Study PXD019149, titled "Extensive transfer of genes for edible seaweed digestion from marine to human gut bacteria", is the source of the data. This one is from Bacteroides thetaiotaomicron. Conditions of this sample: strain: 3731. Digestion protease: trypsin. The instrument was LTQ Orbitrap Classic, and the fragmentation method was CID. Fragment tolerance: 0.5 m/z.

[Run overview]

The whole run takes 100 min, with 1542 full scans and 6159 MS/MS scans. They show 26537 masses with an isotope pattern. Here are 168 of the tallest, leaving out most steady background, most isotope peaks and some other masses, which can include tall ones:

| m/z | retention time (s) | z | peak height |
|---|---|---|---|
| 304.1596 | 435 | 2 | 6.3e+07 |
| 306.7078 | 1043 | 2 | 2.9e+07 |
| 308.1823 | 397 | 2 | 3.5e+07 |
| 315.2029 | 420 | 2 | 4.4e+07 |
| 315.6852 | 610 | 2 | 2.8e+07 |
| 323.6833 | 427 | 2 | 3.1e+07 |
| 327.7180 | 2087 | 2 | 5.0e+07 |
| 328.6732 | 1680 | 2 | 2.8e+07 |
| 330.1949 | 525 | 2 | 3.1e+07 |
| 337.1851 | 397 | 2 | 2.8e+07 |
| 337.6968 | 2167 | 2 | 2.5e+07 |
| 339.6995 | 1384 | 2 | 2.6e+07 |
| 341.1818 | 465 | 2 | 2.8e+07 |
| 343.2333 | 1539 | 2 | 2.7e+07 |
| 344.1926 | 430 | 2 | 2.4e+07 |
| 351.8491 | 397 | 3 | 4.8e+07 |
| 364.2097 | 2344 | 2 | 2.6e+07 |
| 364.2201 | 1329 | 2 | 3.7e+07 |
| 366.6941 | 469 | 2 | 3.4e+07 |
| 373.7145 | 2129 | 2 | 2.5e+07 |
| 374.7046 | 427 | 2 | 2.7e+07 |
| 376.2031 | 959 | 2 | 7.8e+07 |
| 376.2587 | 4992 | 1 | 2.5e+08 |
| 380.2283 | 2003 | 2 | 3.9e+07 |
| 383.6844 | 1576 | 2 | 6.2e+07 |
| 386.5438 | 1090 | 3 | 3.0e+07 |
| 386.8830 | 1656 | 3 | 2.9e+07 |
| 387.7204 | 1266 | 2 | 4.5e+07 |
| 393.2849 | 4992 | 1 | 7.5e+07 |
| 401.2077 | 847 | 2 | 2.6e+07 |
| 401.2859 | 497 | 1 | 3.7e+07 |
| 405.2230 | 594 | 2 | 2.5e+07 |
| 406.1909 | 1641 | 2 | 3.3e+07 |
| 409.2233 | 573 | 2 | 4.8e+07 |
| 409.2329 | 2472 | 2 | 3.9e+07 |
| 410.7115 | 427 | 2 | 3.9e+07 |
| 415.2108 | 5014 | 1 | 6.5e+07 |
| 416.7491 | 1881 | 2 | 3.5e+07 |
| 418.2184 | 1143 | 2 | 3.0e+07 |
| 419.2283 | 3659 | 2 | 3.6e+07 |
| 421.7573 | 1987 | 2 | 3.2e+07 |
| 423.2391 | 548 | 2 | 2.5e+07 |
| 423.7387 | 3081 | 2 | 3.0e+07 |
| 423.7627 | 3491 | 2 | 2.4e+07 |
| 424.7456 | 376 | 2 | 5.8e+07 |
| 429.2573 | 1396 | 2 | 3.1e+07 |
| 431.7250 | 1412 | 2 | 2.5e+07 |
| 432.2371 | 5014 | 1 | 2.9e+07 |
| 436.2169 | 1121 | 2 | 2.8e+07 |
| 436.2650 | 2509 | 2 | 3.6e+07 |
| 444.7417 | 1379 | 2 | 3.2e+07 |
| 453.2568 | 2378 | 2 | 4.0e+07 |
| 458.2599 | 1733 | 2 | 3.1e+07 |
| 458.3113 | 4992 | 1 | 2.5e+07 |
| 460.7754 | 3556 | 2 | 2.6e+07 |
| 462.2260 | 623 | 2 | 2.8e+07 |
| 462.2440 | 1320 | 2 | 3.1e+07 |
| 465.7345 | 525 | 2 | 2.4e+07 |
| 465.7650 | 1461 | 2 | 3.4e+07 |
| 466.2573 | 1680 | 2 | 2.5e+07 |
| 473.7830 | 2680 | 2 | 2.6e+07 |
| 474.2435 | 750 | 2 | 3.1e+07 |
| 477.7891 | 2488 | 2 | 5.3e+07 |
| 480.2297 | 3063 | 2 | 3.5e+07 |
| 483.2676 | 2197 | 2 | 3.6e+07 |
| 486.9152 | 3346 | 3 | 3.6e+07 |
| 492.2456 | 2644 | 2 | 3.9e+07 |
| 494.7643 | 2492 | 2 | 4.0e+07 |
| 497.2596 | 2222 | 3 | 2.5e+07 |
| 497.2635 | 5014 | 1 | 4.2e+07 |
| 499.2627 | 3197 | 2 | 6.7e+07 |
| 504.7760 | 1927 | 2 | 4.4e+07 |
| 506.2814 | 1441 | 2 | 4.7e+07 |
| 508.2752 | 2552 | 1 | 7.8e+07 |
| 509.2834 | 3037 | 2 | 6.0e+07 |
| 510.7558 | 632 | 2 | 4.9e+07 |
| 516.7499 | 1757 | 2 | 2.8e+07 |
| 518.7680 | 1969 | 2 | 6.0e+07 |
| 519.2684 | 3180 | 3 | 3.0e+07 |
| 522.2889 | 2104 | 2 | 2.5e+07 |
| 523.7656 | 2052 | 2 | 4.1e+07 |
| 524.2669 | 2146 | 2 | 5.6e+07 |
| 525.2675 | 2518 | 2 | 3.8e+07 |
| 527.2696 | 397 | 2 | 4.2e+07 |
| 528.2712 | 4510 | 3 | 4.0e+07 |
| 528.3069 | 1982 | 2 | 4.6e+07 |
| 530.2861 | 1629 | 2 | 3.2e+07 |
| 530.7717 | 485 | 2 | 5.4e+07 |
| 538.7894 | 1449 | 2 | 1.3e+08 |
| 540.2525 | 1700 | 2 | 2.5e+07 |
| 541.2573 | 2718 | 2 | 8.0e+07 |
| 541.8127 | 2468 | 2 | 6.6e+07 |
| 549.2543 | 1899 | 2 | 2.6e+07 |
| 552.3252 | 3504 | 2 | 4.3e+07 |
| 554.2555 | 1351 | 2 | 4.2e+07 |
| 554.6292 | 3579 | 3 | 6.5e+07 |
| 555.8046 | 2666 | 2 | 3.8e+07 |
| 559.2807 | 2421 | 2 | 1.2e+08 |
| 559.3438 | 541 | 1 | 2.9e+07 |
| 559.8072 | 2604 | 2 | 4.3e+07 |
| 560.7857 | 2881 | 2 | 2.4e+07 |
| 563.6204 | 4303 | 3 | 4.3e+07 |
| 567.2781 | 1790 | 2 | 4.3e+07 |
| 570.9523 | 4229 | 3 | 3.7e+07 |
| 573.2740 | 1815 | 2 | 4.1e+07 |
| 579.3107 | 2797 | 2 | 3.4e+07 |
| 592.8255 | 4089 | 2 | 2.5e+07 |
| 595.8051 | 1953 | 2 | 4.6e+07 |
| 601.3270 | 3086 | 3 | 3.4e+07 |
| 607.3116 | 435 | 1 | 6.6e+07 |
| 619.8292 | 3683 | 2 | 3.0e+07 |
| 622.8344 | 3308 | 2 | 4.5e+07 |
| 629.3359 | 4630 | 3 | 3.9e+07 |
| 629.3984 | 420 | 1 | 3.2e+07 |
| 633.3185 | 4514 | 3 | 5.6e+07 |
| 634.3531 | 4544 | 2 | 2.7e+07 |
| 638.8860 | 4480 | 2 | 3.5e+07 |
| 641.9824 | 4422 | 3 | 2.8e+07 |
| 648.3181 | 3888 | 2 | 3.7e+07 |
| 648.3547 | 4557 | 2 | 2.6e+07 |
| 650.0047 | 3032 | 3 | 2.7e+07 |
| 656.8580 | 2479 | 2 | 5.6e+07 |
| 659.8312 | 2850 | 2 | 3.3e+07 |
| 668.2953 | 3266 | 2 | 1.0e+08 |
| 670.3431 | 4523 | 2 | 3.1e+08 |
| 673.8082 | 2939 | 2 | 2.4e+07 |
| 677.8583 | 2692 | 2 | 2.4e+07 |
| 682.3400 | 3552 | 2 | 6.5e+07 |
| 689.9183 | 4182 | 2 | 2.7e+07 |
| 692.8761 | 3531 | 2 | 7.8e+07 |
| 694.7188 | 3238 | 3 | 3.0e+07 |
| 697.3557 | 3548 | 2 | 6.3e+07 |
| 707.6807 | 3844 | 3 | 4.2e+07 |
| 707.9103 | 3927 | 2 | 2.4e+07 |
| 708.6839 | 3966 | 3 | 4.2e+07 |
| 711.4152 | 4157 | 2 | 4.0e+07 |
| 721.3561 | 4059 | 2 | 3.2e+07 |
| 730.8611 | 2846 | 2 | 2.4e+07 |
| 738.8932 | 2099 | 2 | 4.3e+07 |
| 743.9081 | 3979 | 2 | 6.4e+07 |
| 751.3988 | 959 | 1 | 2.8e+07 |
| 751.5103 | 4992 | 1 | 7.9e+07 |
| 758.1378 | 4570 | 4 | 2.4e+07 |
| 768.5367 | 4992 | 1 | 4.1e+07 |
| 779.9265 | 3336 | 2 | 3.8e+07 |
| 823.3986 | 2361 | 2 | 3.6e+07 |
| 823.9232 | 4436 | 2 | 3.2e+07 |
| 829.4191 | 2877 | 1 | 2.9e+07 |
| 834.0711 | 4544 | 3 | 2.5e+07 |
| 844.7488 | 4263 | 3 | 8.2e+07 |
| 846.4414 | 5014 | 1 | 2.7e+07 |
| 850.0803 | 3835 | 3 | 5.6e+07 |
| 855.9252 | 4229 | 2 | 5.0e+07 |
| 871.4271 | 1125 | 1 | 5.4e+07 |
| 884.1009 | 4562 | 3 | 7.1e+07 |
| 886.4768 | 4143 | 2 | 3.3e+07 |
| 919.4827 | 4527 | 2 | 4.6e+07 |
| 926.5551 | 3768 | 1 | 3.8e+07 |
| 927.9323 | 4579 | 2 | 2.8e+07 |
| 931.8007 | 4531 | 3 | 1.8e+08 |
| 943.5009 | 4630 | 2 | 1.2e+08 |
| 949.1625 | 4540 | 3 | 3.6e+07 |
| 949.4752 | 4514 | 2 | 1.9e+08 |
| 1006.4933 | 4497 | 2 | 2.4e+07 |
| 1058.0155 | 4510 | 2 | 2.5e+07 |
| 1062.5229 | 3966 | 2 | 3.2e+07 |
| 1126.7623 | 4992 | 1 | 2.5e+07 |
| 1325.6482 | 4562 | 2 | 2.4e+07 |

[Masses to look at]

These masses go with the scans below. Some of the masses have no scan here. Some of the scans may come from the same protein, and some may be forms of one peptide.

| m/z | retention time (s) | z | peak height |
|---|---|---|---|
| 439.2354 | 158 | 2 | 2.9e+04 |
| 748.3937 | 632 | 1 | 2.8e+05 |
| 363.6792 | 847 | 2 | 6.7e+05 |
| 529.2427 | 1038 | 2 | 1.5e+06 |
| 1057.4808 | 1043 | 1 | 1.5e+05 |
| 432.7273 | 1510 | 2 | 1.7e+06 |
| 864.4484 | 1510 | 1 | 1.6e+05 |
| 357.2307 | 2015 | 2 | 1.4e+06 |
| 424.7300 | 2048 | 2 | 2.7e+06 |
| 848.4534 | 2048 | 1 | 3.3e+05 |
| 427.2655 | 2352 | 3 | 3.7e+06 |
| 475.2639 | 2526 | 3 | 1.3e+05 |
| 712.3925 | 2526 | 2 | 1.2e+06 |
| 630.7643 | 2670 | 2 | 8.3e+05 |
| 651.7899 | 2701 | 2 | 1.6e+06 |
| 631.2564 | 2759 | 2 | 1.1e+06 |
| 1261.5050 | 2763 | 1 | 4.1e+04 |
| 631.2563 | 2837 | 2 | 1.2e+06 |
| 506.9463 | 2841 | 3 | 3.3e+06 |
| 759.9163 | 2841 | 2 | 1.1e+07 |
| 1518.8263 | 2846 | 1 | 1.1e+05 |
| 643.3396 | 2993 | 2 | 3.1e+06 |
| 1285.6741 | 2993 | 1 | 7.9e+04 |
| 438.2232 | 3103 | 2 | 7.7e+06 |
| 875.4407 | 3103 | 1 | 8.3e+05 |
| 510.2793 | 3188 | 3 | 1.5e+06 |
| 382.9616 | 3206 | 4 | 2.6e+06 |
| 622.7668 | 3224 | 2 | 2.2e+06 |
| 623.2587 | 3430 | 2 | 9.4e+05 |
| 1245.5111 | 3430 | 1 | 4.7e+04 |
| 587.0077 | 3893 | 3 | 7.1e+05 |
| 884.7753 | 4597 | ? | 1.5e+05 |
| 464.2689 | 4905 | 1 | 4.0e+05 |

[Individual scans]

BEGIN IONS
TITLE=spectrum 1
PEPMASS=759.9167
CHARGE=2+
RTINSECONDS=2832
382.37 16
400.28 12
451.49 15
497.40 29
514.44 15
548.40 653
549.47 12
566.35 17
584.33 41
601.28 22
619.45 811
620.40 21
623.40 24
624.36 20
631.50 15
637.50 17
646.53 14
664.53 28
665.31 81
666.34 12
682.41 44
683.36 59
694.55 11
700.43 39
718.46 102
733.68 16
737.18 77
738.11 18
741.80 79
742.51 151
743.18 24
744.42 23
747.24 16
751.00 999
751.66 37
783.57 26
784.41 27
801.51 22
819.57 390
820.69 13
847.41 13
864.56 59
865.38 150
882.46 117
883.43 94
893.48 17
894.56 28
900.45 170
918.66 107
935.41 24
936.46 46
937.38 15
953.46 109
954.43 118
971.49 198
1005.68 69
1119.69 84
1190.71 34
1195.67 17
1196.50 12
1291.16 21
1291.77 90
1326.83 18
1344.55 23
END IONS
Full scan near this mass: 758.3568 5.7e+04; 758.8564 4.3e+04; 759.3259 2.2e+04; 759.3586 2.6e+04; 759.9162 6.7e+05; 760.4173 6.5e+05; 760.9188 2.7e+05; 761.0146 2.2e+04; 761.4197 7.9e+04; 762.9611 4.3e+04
Match: QVTANSVTVAPYIR
How sure: almost certain, 99%
Source protein: Outer membrane beta-barrel protein (BatF92_23920, A0A173VGV4)
Ions assigned:
b5-NH3 497.40
y4 548.40
y4 M+1 549.47
b6-NH3 584.33
b6 601.28
y5 619.45
y5 M+1 620.40
b7-H2O 682.41
b7-NH3 683.36
b7 700.43
y6 718.46
p-H2O++ 751.00
b8-H2O 783.57
b8-NH3 784.41
y7 819.57
y7 M+1 820.69
b9-H2O 882.46
b9 900.45
y8 918.66
b10-H2O 953.46
b10-NH3 954.43
b10 971.49
y9 1005.68
y10 1119.69
y11 1190.71
y12 1291.77
b13-H2O 1326.83

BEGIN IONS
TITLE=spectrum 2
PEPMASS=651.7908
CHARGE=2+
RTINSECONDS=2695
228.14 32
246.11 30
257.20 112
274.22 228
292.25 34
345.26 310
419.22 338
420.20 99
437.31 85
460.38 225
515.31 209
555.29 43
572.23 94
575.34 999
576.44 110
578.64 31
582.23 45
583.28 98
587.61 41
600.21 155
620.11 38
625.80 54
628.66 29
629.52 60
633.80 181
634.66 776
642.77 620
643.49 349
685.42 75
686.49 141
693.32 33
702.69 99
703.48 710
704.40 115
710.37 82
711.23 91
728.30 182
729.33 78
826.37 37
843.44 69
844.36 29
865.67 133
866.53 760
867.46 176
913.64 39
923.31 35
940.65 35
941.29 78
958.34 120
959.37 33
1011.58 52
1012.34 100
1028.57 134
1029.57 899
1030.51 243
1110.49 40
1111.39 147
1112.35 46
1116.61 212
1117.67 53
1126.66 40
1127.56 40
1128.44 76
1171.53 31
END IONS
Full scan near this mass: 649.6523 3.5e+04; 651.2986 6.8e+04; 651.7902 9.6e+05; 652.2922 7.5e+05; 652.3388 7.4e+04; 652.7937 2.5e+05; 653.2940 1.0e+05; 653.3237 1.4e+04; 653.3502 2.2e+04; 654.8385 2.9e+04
Match: WSYYQN[Deamidated]DAVR
How sure: almost certain, 99%
Source protein: Outer membrane beta-barrel protein (BatF92_23920, A0A173VGV4)
Ions assigned:
y2-NH3 or b2-NH3 257.20
b2 or y2 274.22
y3 345.26
b3-H2O 419.22
b3-H2O M+1 420.20
b3 437.31
y4 460.38
y8++ 515.31
y5 575.34
y5 M+1 576.44
b4-H2O 582.23
b4-NH3 583.28
b4 600.21
p-H2O++ 642.77
y6-H2O 685.42
y6-NH3 686.49
y6 703.48
y6 M+1 704.40
b5-H2O 710.37
b5 728.30
b5 M+1 729.33
b6-NH3 826.37
b6 843.44
b6 M+1 844.36
y7 866.53
y7 M+1 867.46
b7 958.34
b7 M+1 959.37
y8 1029.57
y8 M+1 1030.51
b9-H2O 1110.49
y9 1116.61
y9 M+1 1117.67
b9 1128.44

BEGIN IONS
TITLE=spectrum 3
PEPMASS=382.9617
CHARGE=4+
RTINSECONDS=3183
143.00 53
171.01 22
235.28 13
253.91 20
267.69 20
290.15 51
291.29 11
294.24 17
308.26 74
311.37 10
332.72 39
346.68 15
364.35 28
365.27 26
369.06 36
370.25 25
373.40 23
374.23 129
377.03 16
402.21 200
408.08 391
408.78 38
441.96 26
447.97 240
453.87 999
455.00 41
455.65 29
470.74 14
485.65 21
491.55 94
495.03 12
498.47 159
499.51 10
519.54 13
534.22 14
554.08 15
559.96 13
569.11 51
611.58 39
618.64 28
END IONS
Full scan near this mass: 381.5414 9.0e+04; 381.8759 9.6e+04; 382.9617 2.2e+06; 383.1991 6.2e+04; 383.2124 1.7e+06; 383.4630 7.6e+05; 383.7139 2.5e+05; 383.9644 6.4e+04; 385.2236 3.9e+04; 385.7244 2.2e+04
Match: GLHPESYRPVVFK
How sure: almost certain, 99%
Source protein: Large ribosomal subunit protein bL31B (rpmE2, Q8A733)
Ions assigned:
b2 171.01
b3-H2O 290.15
b3 308.26
y6++ 373.40
y10+++ 408.08
y11-H2O+++ or y11-NH3+++ 447.97
y11+++ 453.87
y12+++ 491.55
y8++ 498.47
y10++ 611.58

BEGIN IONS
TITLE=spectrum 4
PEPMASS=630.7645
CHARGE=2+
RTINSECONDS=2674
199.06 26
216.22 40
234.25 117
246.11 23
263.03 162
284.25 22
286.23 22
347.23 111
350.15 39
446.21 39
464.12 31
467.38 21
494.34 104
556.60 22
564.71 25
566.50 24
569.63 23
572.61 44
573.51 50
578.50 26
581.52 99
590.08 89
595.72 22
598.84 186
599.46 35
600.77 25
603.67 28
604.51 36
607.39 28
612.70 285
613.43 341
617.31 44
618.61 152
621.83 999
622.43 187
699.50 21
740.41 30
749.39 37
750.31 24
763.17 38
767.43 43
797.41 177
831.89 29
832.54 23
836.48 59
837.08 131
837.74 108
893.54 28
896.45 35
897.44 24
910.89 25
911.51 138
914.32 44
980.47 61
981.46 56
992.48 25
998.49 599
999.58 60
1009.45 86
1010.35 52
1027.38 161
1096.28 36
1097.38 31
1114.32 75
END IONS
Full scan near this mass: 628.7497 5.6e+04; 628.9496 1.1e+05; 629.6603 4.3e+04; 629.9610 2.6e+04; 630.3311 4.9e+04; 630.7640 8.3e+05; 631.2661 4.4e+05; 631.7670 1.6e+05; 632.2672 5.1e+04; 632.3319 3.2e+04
Match: DM[Oxidation]SNGDMFLSK
How sure: almost certain, 99%
Source protein: Large ribosomal subunit protein bL31B (rpmE2, Q8A733)
Ions assigned:
y2-H2O 216.22
y2 234.25
b2 263.03
y3 347.23
b3 350.15
b4-H2O 446.21
b4 464.12
y4 494.34
y5-H2O 607.39
p-H2O++ 621.83
y6 740.41
y7 797.41
y8-H2O 893.54
y8 911.51
b8 914.32
y9-H2O 980.47
y9 998.49
y9 M+1 999.58
b9-H2O 1009.45
b9 1027.38

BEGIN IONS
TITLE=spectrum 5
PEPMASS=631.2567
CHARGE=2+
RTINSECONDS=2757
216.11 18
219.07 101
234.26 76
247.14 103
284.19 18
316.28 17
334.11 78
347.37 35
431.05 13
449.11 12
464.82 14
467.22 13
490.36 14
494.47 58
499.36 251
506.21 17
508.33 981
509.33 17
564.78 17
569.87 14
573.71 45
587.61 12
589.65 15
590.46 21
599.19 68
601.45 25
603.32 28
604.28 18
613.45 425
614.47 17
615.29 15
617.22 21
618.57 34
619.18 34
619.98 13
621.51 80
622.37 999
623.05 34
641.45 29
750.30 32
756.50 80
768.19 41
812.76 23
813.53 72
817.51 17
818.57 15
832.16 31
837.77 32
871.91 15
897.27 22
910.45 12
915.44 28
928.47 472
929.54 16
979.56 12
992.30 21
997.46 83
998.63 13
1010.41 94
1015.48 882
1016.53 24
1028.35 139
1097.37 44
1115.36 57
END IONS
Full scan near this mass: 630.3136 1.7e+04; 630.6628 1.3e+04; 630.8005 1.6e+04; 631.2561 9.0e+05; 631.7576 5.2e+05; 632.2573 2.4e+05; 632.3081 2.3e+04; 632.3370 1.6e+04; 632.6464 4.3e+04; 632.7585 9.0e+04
Against scan 4, this peptide measures about 0.98 Da heavier. Shared peaks include scan 4's y2, y3 and y4.
Match: DMSN[Deamidated]GDM[Oxidation]FLSK
How sure: almost certain, 99%
Source protein: Large ribosomal subunit protein bL31B (rpmE2, Q8A733)
Ions assigned:
a2 219.07
y2 234.26
b2 247.14
b3 334.11
y3 347.37
y4 494.47
y9-H2O++ 499.36
y9++ 508.33
y10++ 573.71
b6-H2O 603.32
b6 621.51
p-H2O++ 622.37
y5 641.45
b7-H2O 750.30
y6 756.50
b7 768.19
y7 813.53
b8-H2O 897.27
b8 915.44
y8 928.47
y8 M+1 929.54
y9-H2O 997.46
y9-H2O M+1 998.63
b9-H2O 1010.41
y9 1015.48
y9 M+1 1016.53
b9 1028.35
b10-H2O 1097.37
b10 1115.36

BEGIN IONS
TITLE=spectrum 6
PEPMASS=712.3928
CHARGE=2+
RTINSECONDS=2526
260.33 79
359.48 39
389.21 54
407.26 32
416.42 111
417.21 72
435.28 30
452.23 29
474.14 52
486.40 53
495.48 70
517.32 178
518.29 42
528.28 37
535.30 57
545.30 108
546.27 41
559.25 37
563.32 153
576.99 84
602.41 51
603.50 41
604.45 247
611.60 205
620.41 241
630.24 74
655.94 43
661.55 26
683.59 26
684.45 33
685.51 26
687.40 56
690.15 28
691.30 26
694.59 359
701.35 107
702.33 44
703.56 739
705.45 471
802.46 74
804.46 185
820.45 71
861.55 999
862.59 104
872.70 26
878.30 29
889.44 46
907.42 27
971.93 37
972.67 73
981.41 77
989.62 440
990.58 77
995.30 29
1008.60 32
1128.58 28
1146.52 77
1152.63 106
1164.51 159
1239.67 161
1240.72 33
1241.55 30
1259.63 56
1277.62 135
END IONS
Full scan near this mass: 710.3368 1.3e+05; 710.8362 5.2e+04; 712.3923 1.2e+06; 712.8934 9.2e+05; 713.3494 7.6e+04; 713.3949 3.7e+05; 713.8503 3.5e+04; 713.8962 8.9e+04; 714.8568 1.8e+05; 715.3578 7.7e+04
Match: LASYQGVTSTGVIK
How sure: almost certain, 99%
Source protein: Hypoxanthine phosphoribosyltransferase (hpt, A0A0N7IAL7)
Ions assigned:
y2 260.33
y3 359.48
a4 407.26
y4 416.42
b4 435.28
y10++ 495.48
y5 517.32
y5 M+1 518.29
a5 535.30
b5-H2O 545.30
b5 563.32
y11++ 576.99
b6-H2O 602.41
y6 604.45
y12-H2O++ 611.60
b6 620.41
y13++ 655.94
y7-H2O 687.40
b7-H2O 701.35
p-H2O++ 703.56
y7 705.45
b8-H2O 802.46
y8 804.46
b8 820.45
y9 861.55
y9 M+1 862.59
b9-H2O 889.44
b9 907.42
y10-NH3 972.67
y10 989.62
b10 1008.60
b12-H2O 1146.52
y11 1152.63
b12 1164.51
y12 1239.67
y12 M+1 1240.72
b13-H2O 1259.63
b13 1277.62

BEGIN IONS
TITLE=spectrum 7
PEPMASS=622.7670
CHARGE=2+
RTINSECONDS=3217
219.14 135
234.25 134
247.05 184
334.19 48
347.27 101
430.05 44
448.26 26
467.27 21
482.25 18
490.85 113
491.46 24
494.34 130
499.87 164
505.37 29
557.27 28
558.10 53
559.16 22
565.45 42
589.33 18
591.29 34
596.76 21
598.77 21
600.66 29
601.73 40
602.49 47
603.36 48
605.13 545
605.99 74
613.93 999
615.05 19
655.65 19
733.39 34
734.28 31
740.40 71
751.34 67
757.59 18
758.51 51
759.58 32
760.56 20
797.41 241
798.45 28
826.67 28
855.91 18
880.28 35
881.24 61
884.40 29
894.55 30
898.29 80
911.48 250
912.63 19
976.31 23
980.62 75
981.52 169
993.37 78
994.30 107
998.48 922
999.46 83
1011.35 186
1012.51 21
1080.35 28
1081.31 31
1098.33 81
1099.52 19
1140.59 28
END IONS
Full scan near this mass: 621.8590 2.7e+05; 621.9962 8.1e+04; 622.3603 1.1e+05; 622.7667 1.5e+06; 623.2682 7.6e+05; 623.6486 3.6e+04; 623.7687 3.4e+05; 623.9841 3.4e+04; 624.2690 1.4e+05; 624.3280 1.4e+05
Against scan 4, this peptide measures about 15.99 Da lighter. Recurring here: scan 4's y2, y3, y4, y6, y7, y8 and y9. Shifted by that mass: that scan's b2 to 247.05, b3 to 334.19, b4 to 448.26, b8 to 898.29, b9 to 1011.35.
Match: DMSNGDMFLSK
How sure: almost certain, 99%
Source protein: Large ribosomal subunit protein bL31B (rpmE2, Q8A733)
Ions assigned:
a2 219.14
y2 234.25
b2 247.05
b3 334.19
y3 347.27
b4 448.26
y9-H2O++ 490.85
y4 494.34
y9++ 499.87
y10++ 565.45
p-H2O++ 613.93
b7-H2O 733.39
y6 740.40
b7 751.34
y7 797.41
y7 M+1 798.45
b8-H2O 880.28
b8-NH3 881.24
b8 898.29
y8 911.48
y8 M+1 912.63
y9-NH3 981.52
b9-H2O 993.37
b9-NH3 994.30
y9 998.48
y9 M+1 999.46
b9 1011.35
b9 M+1 1012.51
b10-H2O 1080.35
b10 1098.33
b10 M+1 1099.52

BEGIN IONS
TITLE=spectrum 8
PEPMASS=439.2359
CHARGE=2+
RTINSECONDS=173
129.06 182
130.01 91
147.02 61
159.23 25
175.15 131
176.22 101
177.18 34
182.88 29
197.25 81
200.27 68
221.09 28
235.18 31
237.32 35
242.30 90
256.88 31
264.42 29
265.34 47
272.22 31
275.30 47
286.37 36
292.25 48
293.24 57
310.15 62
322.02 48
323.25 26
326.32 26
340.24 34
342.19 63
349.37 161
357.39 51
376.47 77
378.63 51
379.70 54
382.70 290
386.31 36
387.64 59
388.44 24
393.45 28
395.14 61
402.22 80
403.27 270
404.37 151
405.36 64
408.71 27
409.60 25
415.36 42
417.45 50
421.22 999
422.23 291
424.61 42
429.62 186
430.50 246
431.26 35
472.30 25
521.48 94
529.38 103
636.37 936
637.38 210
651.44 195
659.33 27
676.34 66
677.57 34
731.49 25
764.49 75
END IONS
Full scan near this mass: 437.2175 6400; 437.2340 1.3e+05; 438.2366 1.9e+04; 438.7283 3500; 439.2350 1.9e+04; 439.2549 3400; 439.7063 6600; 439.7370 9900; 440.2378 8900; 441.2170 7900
Match: IKDGDTTK
How sure: highly likely, 90%
Source protein: Outer membrane beta-barrel protein (BatF92_23920, A0A173VGV4)
Ions assigned:
b2 242.30
b3-NH3 340.24
y3 349.37
b3 357.39
y7++ 382.70
a4 386.31
p-H2O++ 430.50
y5 521.48
b5 529.38
y6 636.37
y6 M+1 637.38
b7 731.49
y7 764.49

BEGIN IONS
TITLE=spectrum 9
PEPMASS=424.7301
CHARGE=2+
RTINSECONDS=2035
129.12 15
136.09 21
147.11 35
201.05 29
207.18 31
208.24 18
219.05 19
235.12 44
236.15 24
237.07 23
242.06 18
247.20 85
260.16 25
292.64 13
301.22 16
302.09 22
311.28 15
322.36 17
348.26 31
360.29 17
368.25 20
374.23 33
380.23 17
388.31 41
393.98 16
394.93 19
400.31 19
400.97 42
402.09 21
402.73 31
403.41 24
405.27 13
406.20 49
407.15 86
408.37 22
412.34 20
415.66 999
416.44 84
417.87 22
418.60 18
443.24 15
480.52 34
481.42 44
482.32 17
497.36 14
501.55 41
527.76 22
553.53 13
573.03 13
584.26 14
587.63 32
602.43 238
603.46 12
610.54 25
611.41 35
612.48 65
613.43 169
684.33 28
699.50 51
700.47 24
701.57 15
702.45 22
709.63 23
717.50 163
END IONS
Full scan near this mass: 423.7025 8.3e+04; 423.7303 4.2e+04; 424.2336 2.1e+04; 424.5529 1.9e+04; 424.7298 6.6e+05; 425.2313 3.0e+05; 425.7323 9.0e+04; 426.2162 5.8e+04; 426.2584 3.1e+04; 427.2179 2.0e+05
Match: MDTIQIK
How sure: almost certain, 98%
Source protein: Hypoxanthine phosphoribosyltransferase (hpt, A0A0N7IAL7)
Ions assigned:
y1 147.11
b2 247.20
y2 260.16
b3 348.26
y3 388.31
p-H2O++ 415.66
y4 501.55
y5 602.43
y5 M+1 603.46
b6-H2O 684.33
y6-H2O 699.50
b6 702.45
y6 717.50

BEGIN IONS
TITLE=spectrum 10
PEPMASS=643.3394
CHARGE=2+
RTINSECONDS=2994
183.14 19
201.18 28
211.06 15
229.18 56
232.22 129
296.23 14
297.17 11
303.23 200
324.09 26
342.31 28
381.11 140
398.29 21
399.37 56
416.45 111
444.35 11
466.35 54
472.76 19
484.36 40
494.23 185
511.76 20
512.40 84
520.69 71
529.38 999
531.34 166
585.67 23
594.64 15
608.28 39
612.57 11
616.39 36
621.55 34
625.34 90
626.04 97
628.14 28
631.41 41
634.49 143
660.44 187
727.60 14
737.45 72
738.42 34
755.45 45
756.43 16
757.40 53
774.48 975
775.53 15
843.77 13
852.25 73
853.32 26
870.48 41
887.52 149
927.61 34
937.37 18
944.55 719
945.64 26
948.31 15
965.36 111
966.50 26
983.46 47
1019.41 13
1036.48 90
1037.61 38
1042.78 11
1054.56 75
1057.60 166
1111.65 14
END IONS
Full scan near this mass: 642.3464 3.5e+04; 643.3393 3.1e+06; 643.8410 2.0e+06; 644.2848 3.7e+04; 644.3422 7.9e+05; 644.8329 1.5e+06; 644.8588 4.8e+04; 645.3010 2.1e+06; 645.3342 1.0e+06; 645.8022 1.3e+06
Match: EVIGLNEDIAGR
How sure: almost certain, 99%
Source protein: Hypoxanthine phosphoribosyltransferase (hpt, A0A0N7IAL7)
Ions assigned:
a2 201.18
b2 229.18
y2 232.22
y3 303.23
b3 342.31
y4-H2O 398.29
y4 416.45
a5 484.36
b5-H2O 494.23
b5 512.40
y10++ 529.38
y5 531.34
p-H2O++ 634.49
y6 660.44
b7-H2O 737.45
b7 755.45
y7-NH3 757.40
y7 774.48
y7 M+1 775.53
y8 887.52
y9-NH3 927.61
y9 944.55
y9 M+1 945.64
b9 983.46
b10-H2O 1036.48
b10 1054.56
y10 1057.60
b11 1111.65

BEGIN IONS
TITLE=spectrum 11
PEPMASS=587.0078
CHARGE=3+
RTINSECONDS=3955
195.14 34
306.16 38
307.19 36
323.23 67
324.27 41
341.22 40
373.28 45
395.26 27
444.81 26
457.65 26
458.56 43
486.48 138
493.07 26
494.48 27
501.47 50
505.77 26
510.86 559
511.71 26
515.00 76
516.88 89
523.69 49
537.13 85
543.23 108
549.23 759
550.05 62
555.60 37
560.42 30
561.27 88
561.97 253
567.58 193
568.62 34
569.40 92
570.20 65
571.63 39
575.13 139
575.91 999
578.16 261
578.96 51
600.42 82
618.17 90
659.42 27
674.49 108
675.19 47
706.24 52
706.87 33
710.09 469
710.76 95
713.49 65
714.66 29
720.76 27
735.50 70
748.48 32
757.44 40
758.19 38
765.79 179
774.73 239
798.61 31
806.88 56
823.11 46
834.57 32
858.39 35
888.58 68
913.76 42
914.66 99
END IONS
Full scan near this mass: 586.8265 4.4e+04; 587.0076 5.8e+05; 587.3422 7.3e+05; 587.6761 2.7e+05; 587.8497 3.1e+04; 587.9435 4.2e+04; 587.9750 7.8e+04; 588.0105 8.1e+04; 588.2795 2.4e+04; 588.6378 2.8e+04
Match: NPEAIHIASLLVKPEK
How sure: almost certain, 99%
Source protein: Hypoxanthine phosphoribosyltransferase (hpt, A0A0N7IAL7)
Ions assigned:
b3 341.22
y3 373.28
y14-H2O+++ 510.86
y14+++ 516.88
y10++ or y15+++ 549.23
y5 600.42
y11++ 618.17
y12++ 674.49
y13++ 710.09
y6 713.49
y6 M+1 714.66
b7-H2O 757.44
y14++ 774.73
y15++ 823.11

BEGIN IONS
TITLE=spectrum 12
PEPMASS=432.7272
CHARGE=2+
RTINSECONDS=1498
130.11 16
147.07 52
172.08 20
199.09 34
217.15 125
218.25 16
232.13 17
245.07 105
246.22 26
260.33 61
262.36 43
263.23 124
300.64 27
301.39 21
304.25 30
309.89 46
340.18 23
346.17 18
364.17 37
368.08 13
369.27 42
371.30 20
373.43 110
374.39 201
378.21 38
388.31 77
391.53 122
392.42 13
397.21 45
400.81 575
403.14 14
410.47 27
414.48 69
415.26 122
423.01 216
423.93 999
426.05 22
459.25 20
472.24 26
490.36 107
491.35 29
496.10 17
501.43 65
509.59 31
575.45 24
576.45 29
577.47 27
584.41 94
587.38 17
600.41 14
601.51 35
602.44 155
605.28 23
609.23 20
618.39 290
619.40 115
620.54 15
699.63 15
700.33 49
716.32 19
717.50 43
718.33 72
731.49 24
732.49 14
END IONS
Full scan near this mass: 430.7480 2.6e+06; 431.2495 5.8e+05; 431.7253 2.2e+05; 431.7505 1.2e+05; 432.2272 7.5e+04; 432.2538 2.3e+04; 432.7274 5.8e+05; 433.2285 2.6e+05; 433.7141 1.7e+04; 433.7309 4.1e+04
Relative to scan 9, this peptide measures about 15.99 Da heavier. The peaks in common include that scan's y1, y2, y3, y4, y5 and y6. Shifted by that mass: scan 9's b2 to 263.23, b3 to 364.17, b6 to 718.33.
Match: M[Oxidation]DTIQIK
How sure: almost certain, 99%
Source protein: Hypoxanthine phosphoribosyltransferase (hpt, A0A0N7IAL7)
Ions assigned:
y1 147.07
b2-H2O 245.07
y2 260.33
b2 263.23
b3 364.17
y3 388.31
p-H2O++ 423.93
b4-H2O 459.25
y4 501.43
y5-H2O 584.41
y5 602.44
b5 605.28
y6 717.50
b6 718.33

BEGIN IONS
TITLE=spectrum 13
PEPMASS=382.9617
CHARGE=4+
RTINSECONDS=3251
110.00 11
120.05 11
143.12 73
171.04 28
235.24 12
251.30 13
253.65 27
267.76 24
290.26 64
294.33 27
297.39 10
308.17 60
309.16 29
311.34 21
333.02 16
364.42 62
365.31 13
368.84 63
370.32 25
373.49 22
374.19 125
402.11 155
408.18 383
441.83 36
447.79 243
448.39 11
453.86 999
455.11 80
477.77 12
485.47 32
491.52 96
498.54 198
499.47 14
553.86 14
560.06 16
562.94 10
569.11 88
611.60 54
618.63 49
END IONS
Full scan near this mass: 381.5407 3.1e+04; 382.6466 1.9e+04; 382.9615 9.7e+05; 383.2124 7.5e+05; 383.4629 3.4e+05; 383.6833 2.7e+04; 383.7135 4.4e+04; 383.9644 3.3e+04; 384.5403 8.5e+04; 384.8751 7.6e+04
The same precursor as scan 3. Shared peaks include scan 3's b2, b3, y6++, y8++, y10++, y10+++, y11+++ and y12+++.
Match: GLHPESYRPVVFK
How sure: almost certain, 99%
Source protein: Large ribosomal subunit protein bL31B (rpmE2, Q8A733)
Ions assigned:
a2 143.12
b2 171.04
b5++ 267.76
b3-H2O 290.26
y2 294.33
b3 308.17
b6++ 311.34
y6++ 373.49
y10-H2O+++ 402.11
y10+++ 408.18
y11-H2O+++ 447.79
y11+++ 453.86
y12+++ 491.52
y8++ 498.54
b10++ 569.11
y10++ 611.60
b11++ 618.63

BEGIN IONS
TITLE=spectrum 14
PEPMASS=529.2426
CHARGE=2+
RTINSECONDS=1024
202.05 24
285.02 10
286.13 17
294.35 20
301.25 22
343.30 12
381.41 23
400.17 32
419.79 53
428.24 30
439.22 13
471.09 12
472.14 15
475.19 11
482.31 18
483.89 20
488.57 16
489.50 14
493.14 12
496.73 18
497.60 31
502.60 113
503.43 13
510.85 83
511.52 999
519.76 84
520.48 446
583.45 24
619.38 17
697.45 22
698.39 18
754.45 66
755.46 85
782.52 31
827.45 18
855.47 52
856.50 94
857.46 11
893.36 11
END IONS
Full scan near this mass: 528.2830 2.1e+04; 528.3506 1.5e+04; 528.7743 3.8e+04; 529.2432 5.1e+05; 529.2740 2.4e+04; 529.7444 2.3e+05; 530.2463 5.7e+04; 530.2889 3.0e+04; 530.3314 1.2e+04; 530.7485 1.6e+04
Match: NSTGN[Deamidated]TTSFK
How sure: highly likely, 85%
Lower-ranked matches: N[Deamidated]STGNTTSFK [less likely, 10%]
Source protein: Outer membrane beta-barrel protein (BatF92_23920, A0A173VGV4)
Ions assigned for the leading candidate:
b2 202.05
y3 381.41
y8-H2O++ 419.79
y4 482.31
p-H2O++ 520.48
y5 583.45
y7 755.46
y8 856.50
y8 M+1 857.46

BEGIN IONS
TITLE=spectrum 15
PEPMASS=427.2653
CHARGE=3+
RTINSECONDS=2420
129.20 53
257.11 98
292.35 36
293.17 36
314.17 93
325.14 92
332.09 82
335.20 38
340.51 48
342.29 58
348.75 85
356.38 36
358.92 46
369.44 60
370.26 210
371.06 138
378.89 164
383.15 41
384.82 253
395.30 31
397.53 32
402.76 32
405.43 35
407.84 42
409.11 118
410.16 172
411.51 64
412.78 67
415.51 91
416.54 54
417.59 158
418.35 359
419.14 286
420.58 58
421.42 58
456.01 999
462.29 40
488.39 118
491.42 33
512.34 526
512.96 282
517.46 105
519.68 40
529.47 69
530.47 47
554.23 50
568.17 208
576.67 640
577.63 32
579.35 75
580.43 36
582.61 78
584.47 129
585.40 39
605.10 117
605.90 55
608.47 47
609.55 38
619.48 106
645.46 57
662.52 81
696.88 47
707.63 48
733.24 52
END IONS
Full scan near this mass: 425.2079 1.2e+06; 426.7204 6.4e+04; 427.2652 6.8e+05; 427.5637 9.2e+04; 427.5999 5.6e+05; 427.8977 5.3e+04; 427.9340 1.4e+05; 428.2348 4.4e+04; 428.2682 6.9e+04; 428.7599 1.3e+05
Match: AGQIGLRPGIAVK
How sure: almost certain, 99%
Source protein: Outer membrane beta-barrel protein (BatF92_23920, A0A173VGV4)
Ions assigned:
b3 257.11
b7++ 348.75
b4 370.26
y11+++ 384.82
b5-NH3 410.16
y9++ 456.01
y10++ 512.34
y11++ 576.67
y6 584.47
y6 M+1 585.40
y12++ 605.10

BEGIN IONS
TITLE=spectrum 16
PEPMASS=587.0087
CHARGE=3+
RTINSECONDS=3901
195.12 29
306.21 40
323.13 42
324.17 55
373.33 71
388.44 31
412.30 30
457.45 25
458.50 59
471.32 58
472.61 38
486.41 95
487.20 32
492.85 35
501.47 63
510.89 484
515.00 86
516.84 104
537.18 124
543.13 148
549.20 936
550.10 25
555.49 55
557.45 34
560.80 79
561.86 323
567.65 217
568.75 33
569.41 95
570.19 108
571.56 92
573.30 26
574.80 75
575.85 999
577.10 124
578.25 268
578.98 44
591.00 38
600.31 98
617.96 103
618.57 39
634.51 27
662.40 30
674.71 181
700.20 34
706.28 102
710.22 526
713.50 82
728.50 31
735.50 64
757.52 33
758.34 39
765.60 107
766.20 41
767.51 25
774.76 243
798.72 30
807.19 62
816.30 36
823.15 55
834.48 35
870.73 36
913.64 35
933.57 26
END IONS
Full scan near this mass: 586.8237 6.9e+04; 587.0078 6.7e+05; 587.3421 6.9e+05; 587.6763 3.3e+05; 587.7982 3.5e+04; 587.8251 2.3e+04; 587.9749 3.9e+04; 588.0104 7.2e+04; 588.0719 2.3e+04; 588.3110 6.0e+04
The same precursor as scan 11. Recurring here: that scan's y5, y6, y11++, y12++, y13++, y14++, y14+++ and y15++.
Match: NPEAIHIASLLVKPEK
How sure: almost certain, 99%
Source protein: Hypoxanthine phosphoribosyltransferase (hpt, A0A0N7IAL7)
Ions assigned:
b2-NH3 195.12
b3-NH3 324.17
y3 373.33
y9++ 492.85
y14-H2O+++ 510.89
b10-H2O++ 515.00
y14+++ 516.84
y15+++ or y10++ 549.20
b11-H2O++ 571.56
y5 600.31
y11++ 617.96
b6 662.40
y12++ 674.71
y13++ 710.22
y6 713.50
b7-NH3 758.34
y14-H2O++ 765.60
y14++ 774.76
b15++ 807.19
y15++ 823.15
y8 913.64
b9 933.57

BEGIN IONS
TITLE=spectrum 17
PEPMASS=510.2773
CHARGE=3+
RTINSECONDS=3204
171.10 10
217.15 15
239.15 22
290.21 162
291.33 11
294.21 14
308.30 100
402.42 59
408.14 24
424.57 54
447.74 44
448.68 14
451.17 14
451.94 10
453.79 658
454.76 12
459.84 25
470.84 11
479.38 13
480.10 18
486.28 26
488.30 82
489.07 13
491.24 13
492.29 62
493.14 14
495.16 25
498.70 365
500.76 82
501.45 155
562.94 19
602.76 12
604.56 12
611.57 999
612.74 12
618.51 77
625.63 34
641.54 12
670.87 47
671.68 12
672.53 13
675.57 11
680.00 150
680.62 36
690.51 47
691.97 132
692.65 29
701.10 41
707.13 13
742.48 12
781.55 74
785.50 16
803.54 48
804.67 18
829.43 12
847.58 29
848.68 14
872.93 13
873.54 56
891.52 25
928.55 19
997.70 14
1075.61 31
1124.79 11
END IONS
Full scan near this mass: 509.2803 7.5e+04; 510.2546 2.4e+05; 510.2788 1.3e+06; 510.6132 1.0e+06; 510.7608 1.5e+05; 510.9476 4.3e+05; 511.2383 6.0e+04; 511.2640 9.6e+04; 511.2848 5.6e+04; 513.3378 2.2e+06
Same neutral mass as scan 3, in a different charge state and at about the same time. The peaks in common include scan 3's b3, y8++, y10++, y10+++ and y11+++.
Match: GLHPESYRPVVFK
How sure: almost certain, 99%
Source protein: Large ribosomal subunit protein bL31B (rpmE2, Q8A733)
Ions assigned:
b3-H2O 290.21
b3 308.30
y10+++ 408.14
y11+++ 453.79
y4 492.29
y4 M+1 493.14
y8++ 498.70
y10++ 611.57
b11++ 618.51
y11-H2O++ 670.87
y11++ 680.00
b12++ 691.97
y7-NH3 891.52

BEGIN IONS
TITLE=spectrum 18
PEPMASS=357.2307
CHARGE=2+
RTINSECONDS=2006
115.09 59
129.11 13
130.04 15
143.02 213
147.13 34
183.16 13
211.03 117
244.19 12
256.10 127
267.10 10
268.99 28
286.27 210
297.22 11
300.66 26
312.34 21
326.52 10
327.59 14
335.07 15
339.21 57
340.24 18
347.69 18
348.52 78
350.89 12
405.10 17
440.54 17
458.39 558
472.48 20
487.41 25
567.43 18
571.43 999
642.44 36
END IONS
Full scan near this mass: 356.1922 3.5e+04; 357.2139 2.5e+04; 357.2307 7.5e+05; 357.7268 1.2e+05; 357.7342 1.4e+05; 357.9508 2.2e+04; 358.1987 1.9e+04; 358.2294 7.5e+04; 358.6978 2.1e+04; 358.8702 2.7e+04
Match: AALPTLK
How sure: almost certain, 98%
Source protein: Phosphoglycerate kinase (pgk, Q8A753)
Ions assigned:
a2 115.09
b2 143.02
y1 147.13
b3 256.10
y5++ 286.27
y4 458.39
y5 571.43
y6 642.44

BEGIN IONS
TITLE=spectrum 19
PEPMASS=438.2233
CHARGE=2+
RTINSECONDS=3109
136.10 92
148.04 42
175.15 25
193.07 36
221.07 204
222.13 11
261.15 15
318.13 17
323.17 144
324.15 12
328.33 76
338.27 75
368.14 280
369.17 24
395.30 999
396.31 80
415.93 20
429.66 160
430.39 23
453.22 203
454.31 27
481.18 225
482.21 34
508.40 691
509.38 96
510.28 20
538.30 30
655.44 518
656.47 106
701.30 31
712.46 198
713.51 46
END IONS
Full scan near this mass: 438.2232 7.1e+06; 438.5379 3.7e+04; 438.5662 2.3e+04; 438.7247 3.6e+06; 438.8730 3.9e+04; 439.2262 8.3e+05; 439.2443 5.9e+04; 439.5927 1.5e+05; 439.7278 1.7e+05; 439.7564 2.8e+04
Match: YGFLGYR
How sure: almost certain, 99%
Source protein: Outer membrane beta-barrel protein (BatF92_23920, A0A173VGV4)
Ions assigned:
y1 175.15
a2 193.07
b2 221.07
y5++ 328.33
y2 338.27
b3 368.14
b3 M+1 369.17
y3 395.30
y3 M+1 396.31
a4 453.22
b4 481.18
b4 M+1 482.21
y4 508.40
y4 M+1 509.38
b5 538.30
y5 655.44
y5 M+1 656.47
b6 701.30
y6 712.46
y6 M+1 713.51

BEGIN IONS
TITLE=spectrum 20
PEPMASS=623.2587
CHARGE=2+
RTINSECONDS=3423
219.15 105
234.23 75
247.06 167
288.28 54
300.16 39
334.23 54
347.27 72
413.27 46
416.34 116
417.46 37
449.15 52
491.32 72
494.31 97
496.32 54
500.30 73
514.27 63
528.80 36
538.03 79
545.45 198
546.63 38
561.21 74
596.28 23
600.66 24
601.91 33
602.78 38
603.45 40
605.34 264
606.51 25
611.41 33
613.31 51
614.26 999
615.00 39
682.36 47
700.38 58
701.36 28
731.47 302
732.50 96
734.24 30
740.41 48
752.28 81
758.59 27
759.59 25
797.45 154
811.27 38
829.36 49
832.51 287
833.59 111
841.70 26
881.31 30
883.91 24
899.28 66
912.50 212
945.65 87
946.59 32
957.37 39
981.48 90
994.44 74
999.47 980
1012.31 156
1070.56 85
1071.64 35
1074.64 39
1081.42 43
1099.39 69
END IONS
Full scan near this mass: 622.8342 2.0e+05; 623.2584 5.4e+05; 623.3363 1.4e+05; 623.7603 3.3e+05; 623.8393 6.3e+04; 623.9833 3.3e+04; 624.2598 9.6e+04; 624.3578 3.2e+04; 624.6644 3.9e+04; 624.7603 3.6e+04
Relative to scan 7, this peptide measures about 0.98 Da heavier. Shared peaks include scan 7's b2, b3, y2, y3, y4, y6, y7 and y9++.
Match: DMSN[Deamidated]GDMFLSK
How sure: almost certain, 99%
Source protein: Large ribosomal subunit protein bL31B (rpmE2, Q8A733)
Ions assigned:
a2 219.15
y2 234.23
b2 247.06
b3 334.23
y3 347.27
b4 449.15
y4 494.31
y9++ 500.30
p-H2O++ 614.26
b7-H2O 734.24
y6 740.41
b7 752.28
y7 797.45
b8-H2O 881.31
b8 899.28
y8 912.50
y9-H2O 981.48
b9-H2O 994.44
y9 999.47
b9 1012.31
b10-H2O 1081.42
b10 1099.39

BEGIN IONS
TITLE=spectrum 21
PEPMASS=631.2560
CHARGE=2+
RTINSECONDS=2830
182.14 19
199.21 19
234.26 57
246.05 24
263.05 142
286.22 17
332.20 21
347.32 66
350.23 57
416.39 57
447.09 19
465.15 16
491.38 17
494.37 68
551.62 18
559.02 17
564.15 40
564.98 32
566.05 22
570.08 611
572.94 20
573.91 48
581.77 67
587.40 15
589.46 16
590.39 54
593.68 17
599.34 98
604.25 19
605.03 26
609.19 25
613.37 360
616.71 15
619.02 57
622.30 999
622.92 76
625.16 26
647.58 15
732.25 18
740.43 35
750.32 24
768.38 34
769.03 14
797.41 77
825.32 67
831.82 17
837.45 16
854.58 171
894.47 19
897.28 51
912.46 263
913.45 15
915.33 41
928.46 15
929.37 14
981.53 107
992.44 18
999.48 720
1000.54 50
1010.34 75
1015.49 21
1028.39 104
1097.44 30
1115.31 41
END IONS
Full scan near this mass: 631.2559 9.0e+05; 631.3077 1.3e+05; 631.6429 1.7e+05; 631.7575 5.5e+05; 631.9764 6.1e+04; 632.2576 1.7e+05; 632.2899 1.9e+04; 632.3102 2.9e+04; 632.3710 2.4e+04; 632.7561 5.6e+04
The same precursor as scan 5. A modification may sit on another residue here, which would move the fragments between the two sites. The peaks in common include scan 5's b7, b8, b9, b10, y2, y3, y4 and y10++.
Match: DM[Oxidation]SN[Deamidated]GDMFLSK
How sure: almost certain, 99%
Source protein: Large ribosomal subunit protein bL31B (rpmE2, Q8A733)
Ions assigned:
y2 234.26
b2-NH3 246.05
b2 263.05
b3-H2O 332.20
y3 347.32
b3 350.23
y4 494.37
y10++ 573.91
a6 609.19
p-H2O++ 622.30
y6 740.43
b7-H2O 750.32
b7 768.38
y7 797.41
b8-H2O 897.28
y8 912.46
y8 M+1 913.45
b8 915.33
y9-H2O 981.53
y9 999.48
y9 M+1 1000.54
b9-H2O 1010.34
b9 1028.39
b10-H2O 1097.44
b10 1115.31

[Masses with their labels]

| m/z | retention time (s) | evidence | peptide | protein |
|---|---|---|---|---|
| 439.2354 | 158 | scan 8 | IKDGDTTK | Outer membrane beta-barrel protein (A0A173VGV4) |
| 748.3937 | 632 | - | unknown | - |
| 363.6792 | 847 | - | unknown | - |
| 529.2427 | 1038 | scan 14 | NSTGN[Deamidated]TTSFK (site uncertain) | Outer membrane beta-barrel protein (A0A173VGV4) |
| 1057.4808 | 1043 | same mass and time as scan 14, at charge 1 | NSTGN[Deamidated]TTSFK (site uncertain) | Outer membrane beta-barrel protein (A0A173VGV4) |
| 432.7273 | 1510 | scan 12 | M[Oxidation]DTIQIK | hpt |
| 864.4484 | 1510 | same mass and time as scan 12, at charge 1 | M[Oxidation]DTIQIK | hpt |
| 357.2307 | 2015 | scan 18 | AALPTLK | pgk |
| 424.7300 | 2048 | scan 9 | MDTIQIK | hpt |
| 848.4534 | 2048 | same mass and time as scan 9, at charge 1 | MDTIQIK | hpt |
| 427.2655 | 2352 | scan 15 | AGQIGLRPGIAVK | Outer membrane beta-barrel protein (A0A173VGV4) |
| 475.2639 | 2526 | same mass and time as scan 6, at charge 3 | LASYQGVTSTGVIK | hpt |
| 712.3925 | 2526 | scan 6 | LASYQGVTSTGVIK | hpt |
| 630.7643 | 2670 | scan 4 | DM[Oxidation]SNGDMFLSK | rpmE2 |
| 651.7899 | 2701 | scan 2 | WSYYQN[Deamidated]DAVR | Outer membrane beta-barrel protein (A0A173VGV4) |
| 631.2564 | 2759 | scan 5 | DMSN[Deamidated]GDM[Oxidation]FLSK | rpmE2 |
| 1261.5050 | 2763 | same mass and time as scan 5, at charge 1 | DMSN[Deamidated]GDM[Oxidation]FLSK | rpmE2 |
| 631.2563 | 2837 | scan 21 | DM[Oxidation]SN[Deamidated]GDMFLSK | rpmE2 |
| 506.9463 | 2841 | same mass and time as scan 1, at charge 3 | QVTANSVTVAPYIR | Outer membrane beta-barrel protein (A0A173VGV4) |
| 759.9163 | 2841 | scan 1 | QVTANSVTVAPYIR | Outer membrane beta-barrel protein (A0A173VGV4) |
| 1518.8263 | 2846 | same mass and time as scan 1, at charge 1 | QVTANSVTVAPYIR | Outer membrane beta-barrel protein (A0A173VGV4) |
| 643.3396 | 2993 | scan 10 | EVIGLNEDIAGR | hpt |
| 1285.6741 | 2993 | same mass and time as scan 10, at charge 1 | EVIGLNEDIAGR | hpt |
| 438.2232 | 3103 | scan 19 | YGFLGYR | Outer membrane beta-barrel protein (A0A173VGV4) |
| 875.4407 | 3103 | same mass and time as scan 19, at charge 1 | YGFLGYR | Outer membrane beta-barrel protein (A0A173VGV4) |
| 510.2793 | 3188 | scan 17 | GLHPESYRPVVFK | rpmE2 |
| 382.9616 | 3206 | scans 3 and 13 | GLHPESYRPVVFK | rpmE2 |
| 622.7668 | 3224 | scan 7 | DMSNGDMFLSK | rpmE2 |
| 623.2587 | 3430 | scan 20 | DMSN[Deamidated]GDMFLSK | rpmE2 |
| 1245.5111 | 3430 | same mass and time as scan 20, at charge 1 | DMSN[Deamidated]GDMFLSK | rpmE2 |
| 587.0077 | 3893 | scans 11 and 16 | NPEAIHIASLLVKPEK | hpt |
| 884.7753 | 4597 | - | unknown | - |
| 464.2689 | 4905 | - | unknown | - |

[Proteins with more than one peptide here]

- Scans 1, 2, 8, 14, 15 and 19: 6 peptides of Outer membrane beta-barrel protein (BatF92_23920, A0A173VGV4). These scans cover residues 33-42, 70-93, 107-127 and 138-144 of its 171 residues.
- Scans 3, 4, 5, 7, 13, 17, 20 and 21: 2 peptides of Large ribosomal subunit protein bL31B (rpmE2, Q8A733). These scans cover residues 4-27 of its 84 residues.
- Scans 6, 9, 10, 11, 12 and 16: 4 peptides of Hypoxanthine phosphoribosyltransferase (hpt, A0A0N7IAL7). These scans cover residues 1-7, 71-96 and 122-137 of its 178 residues.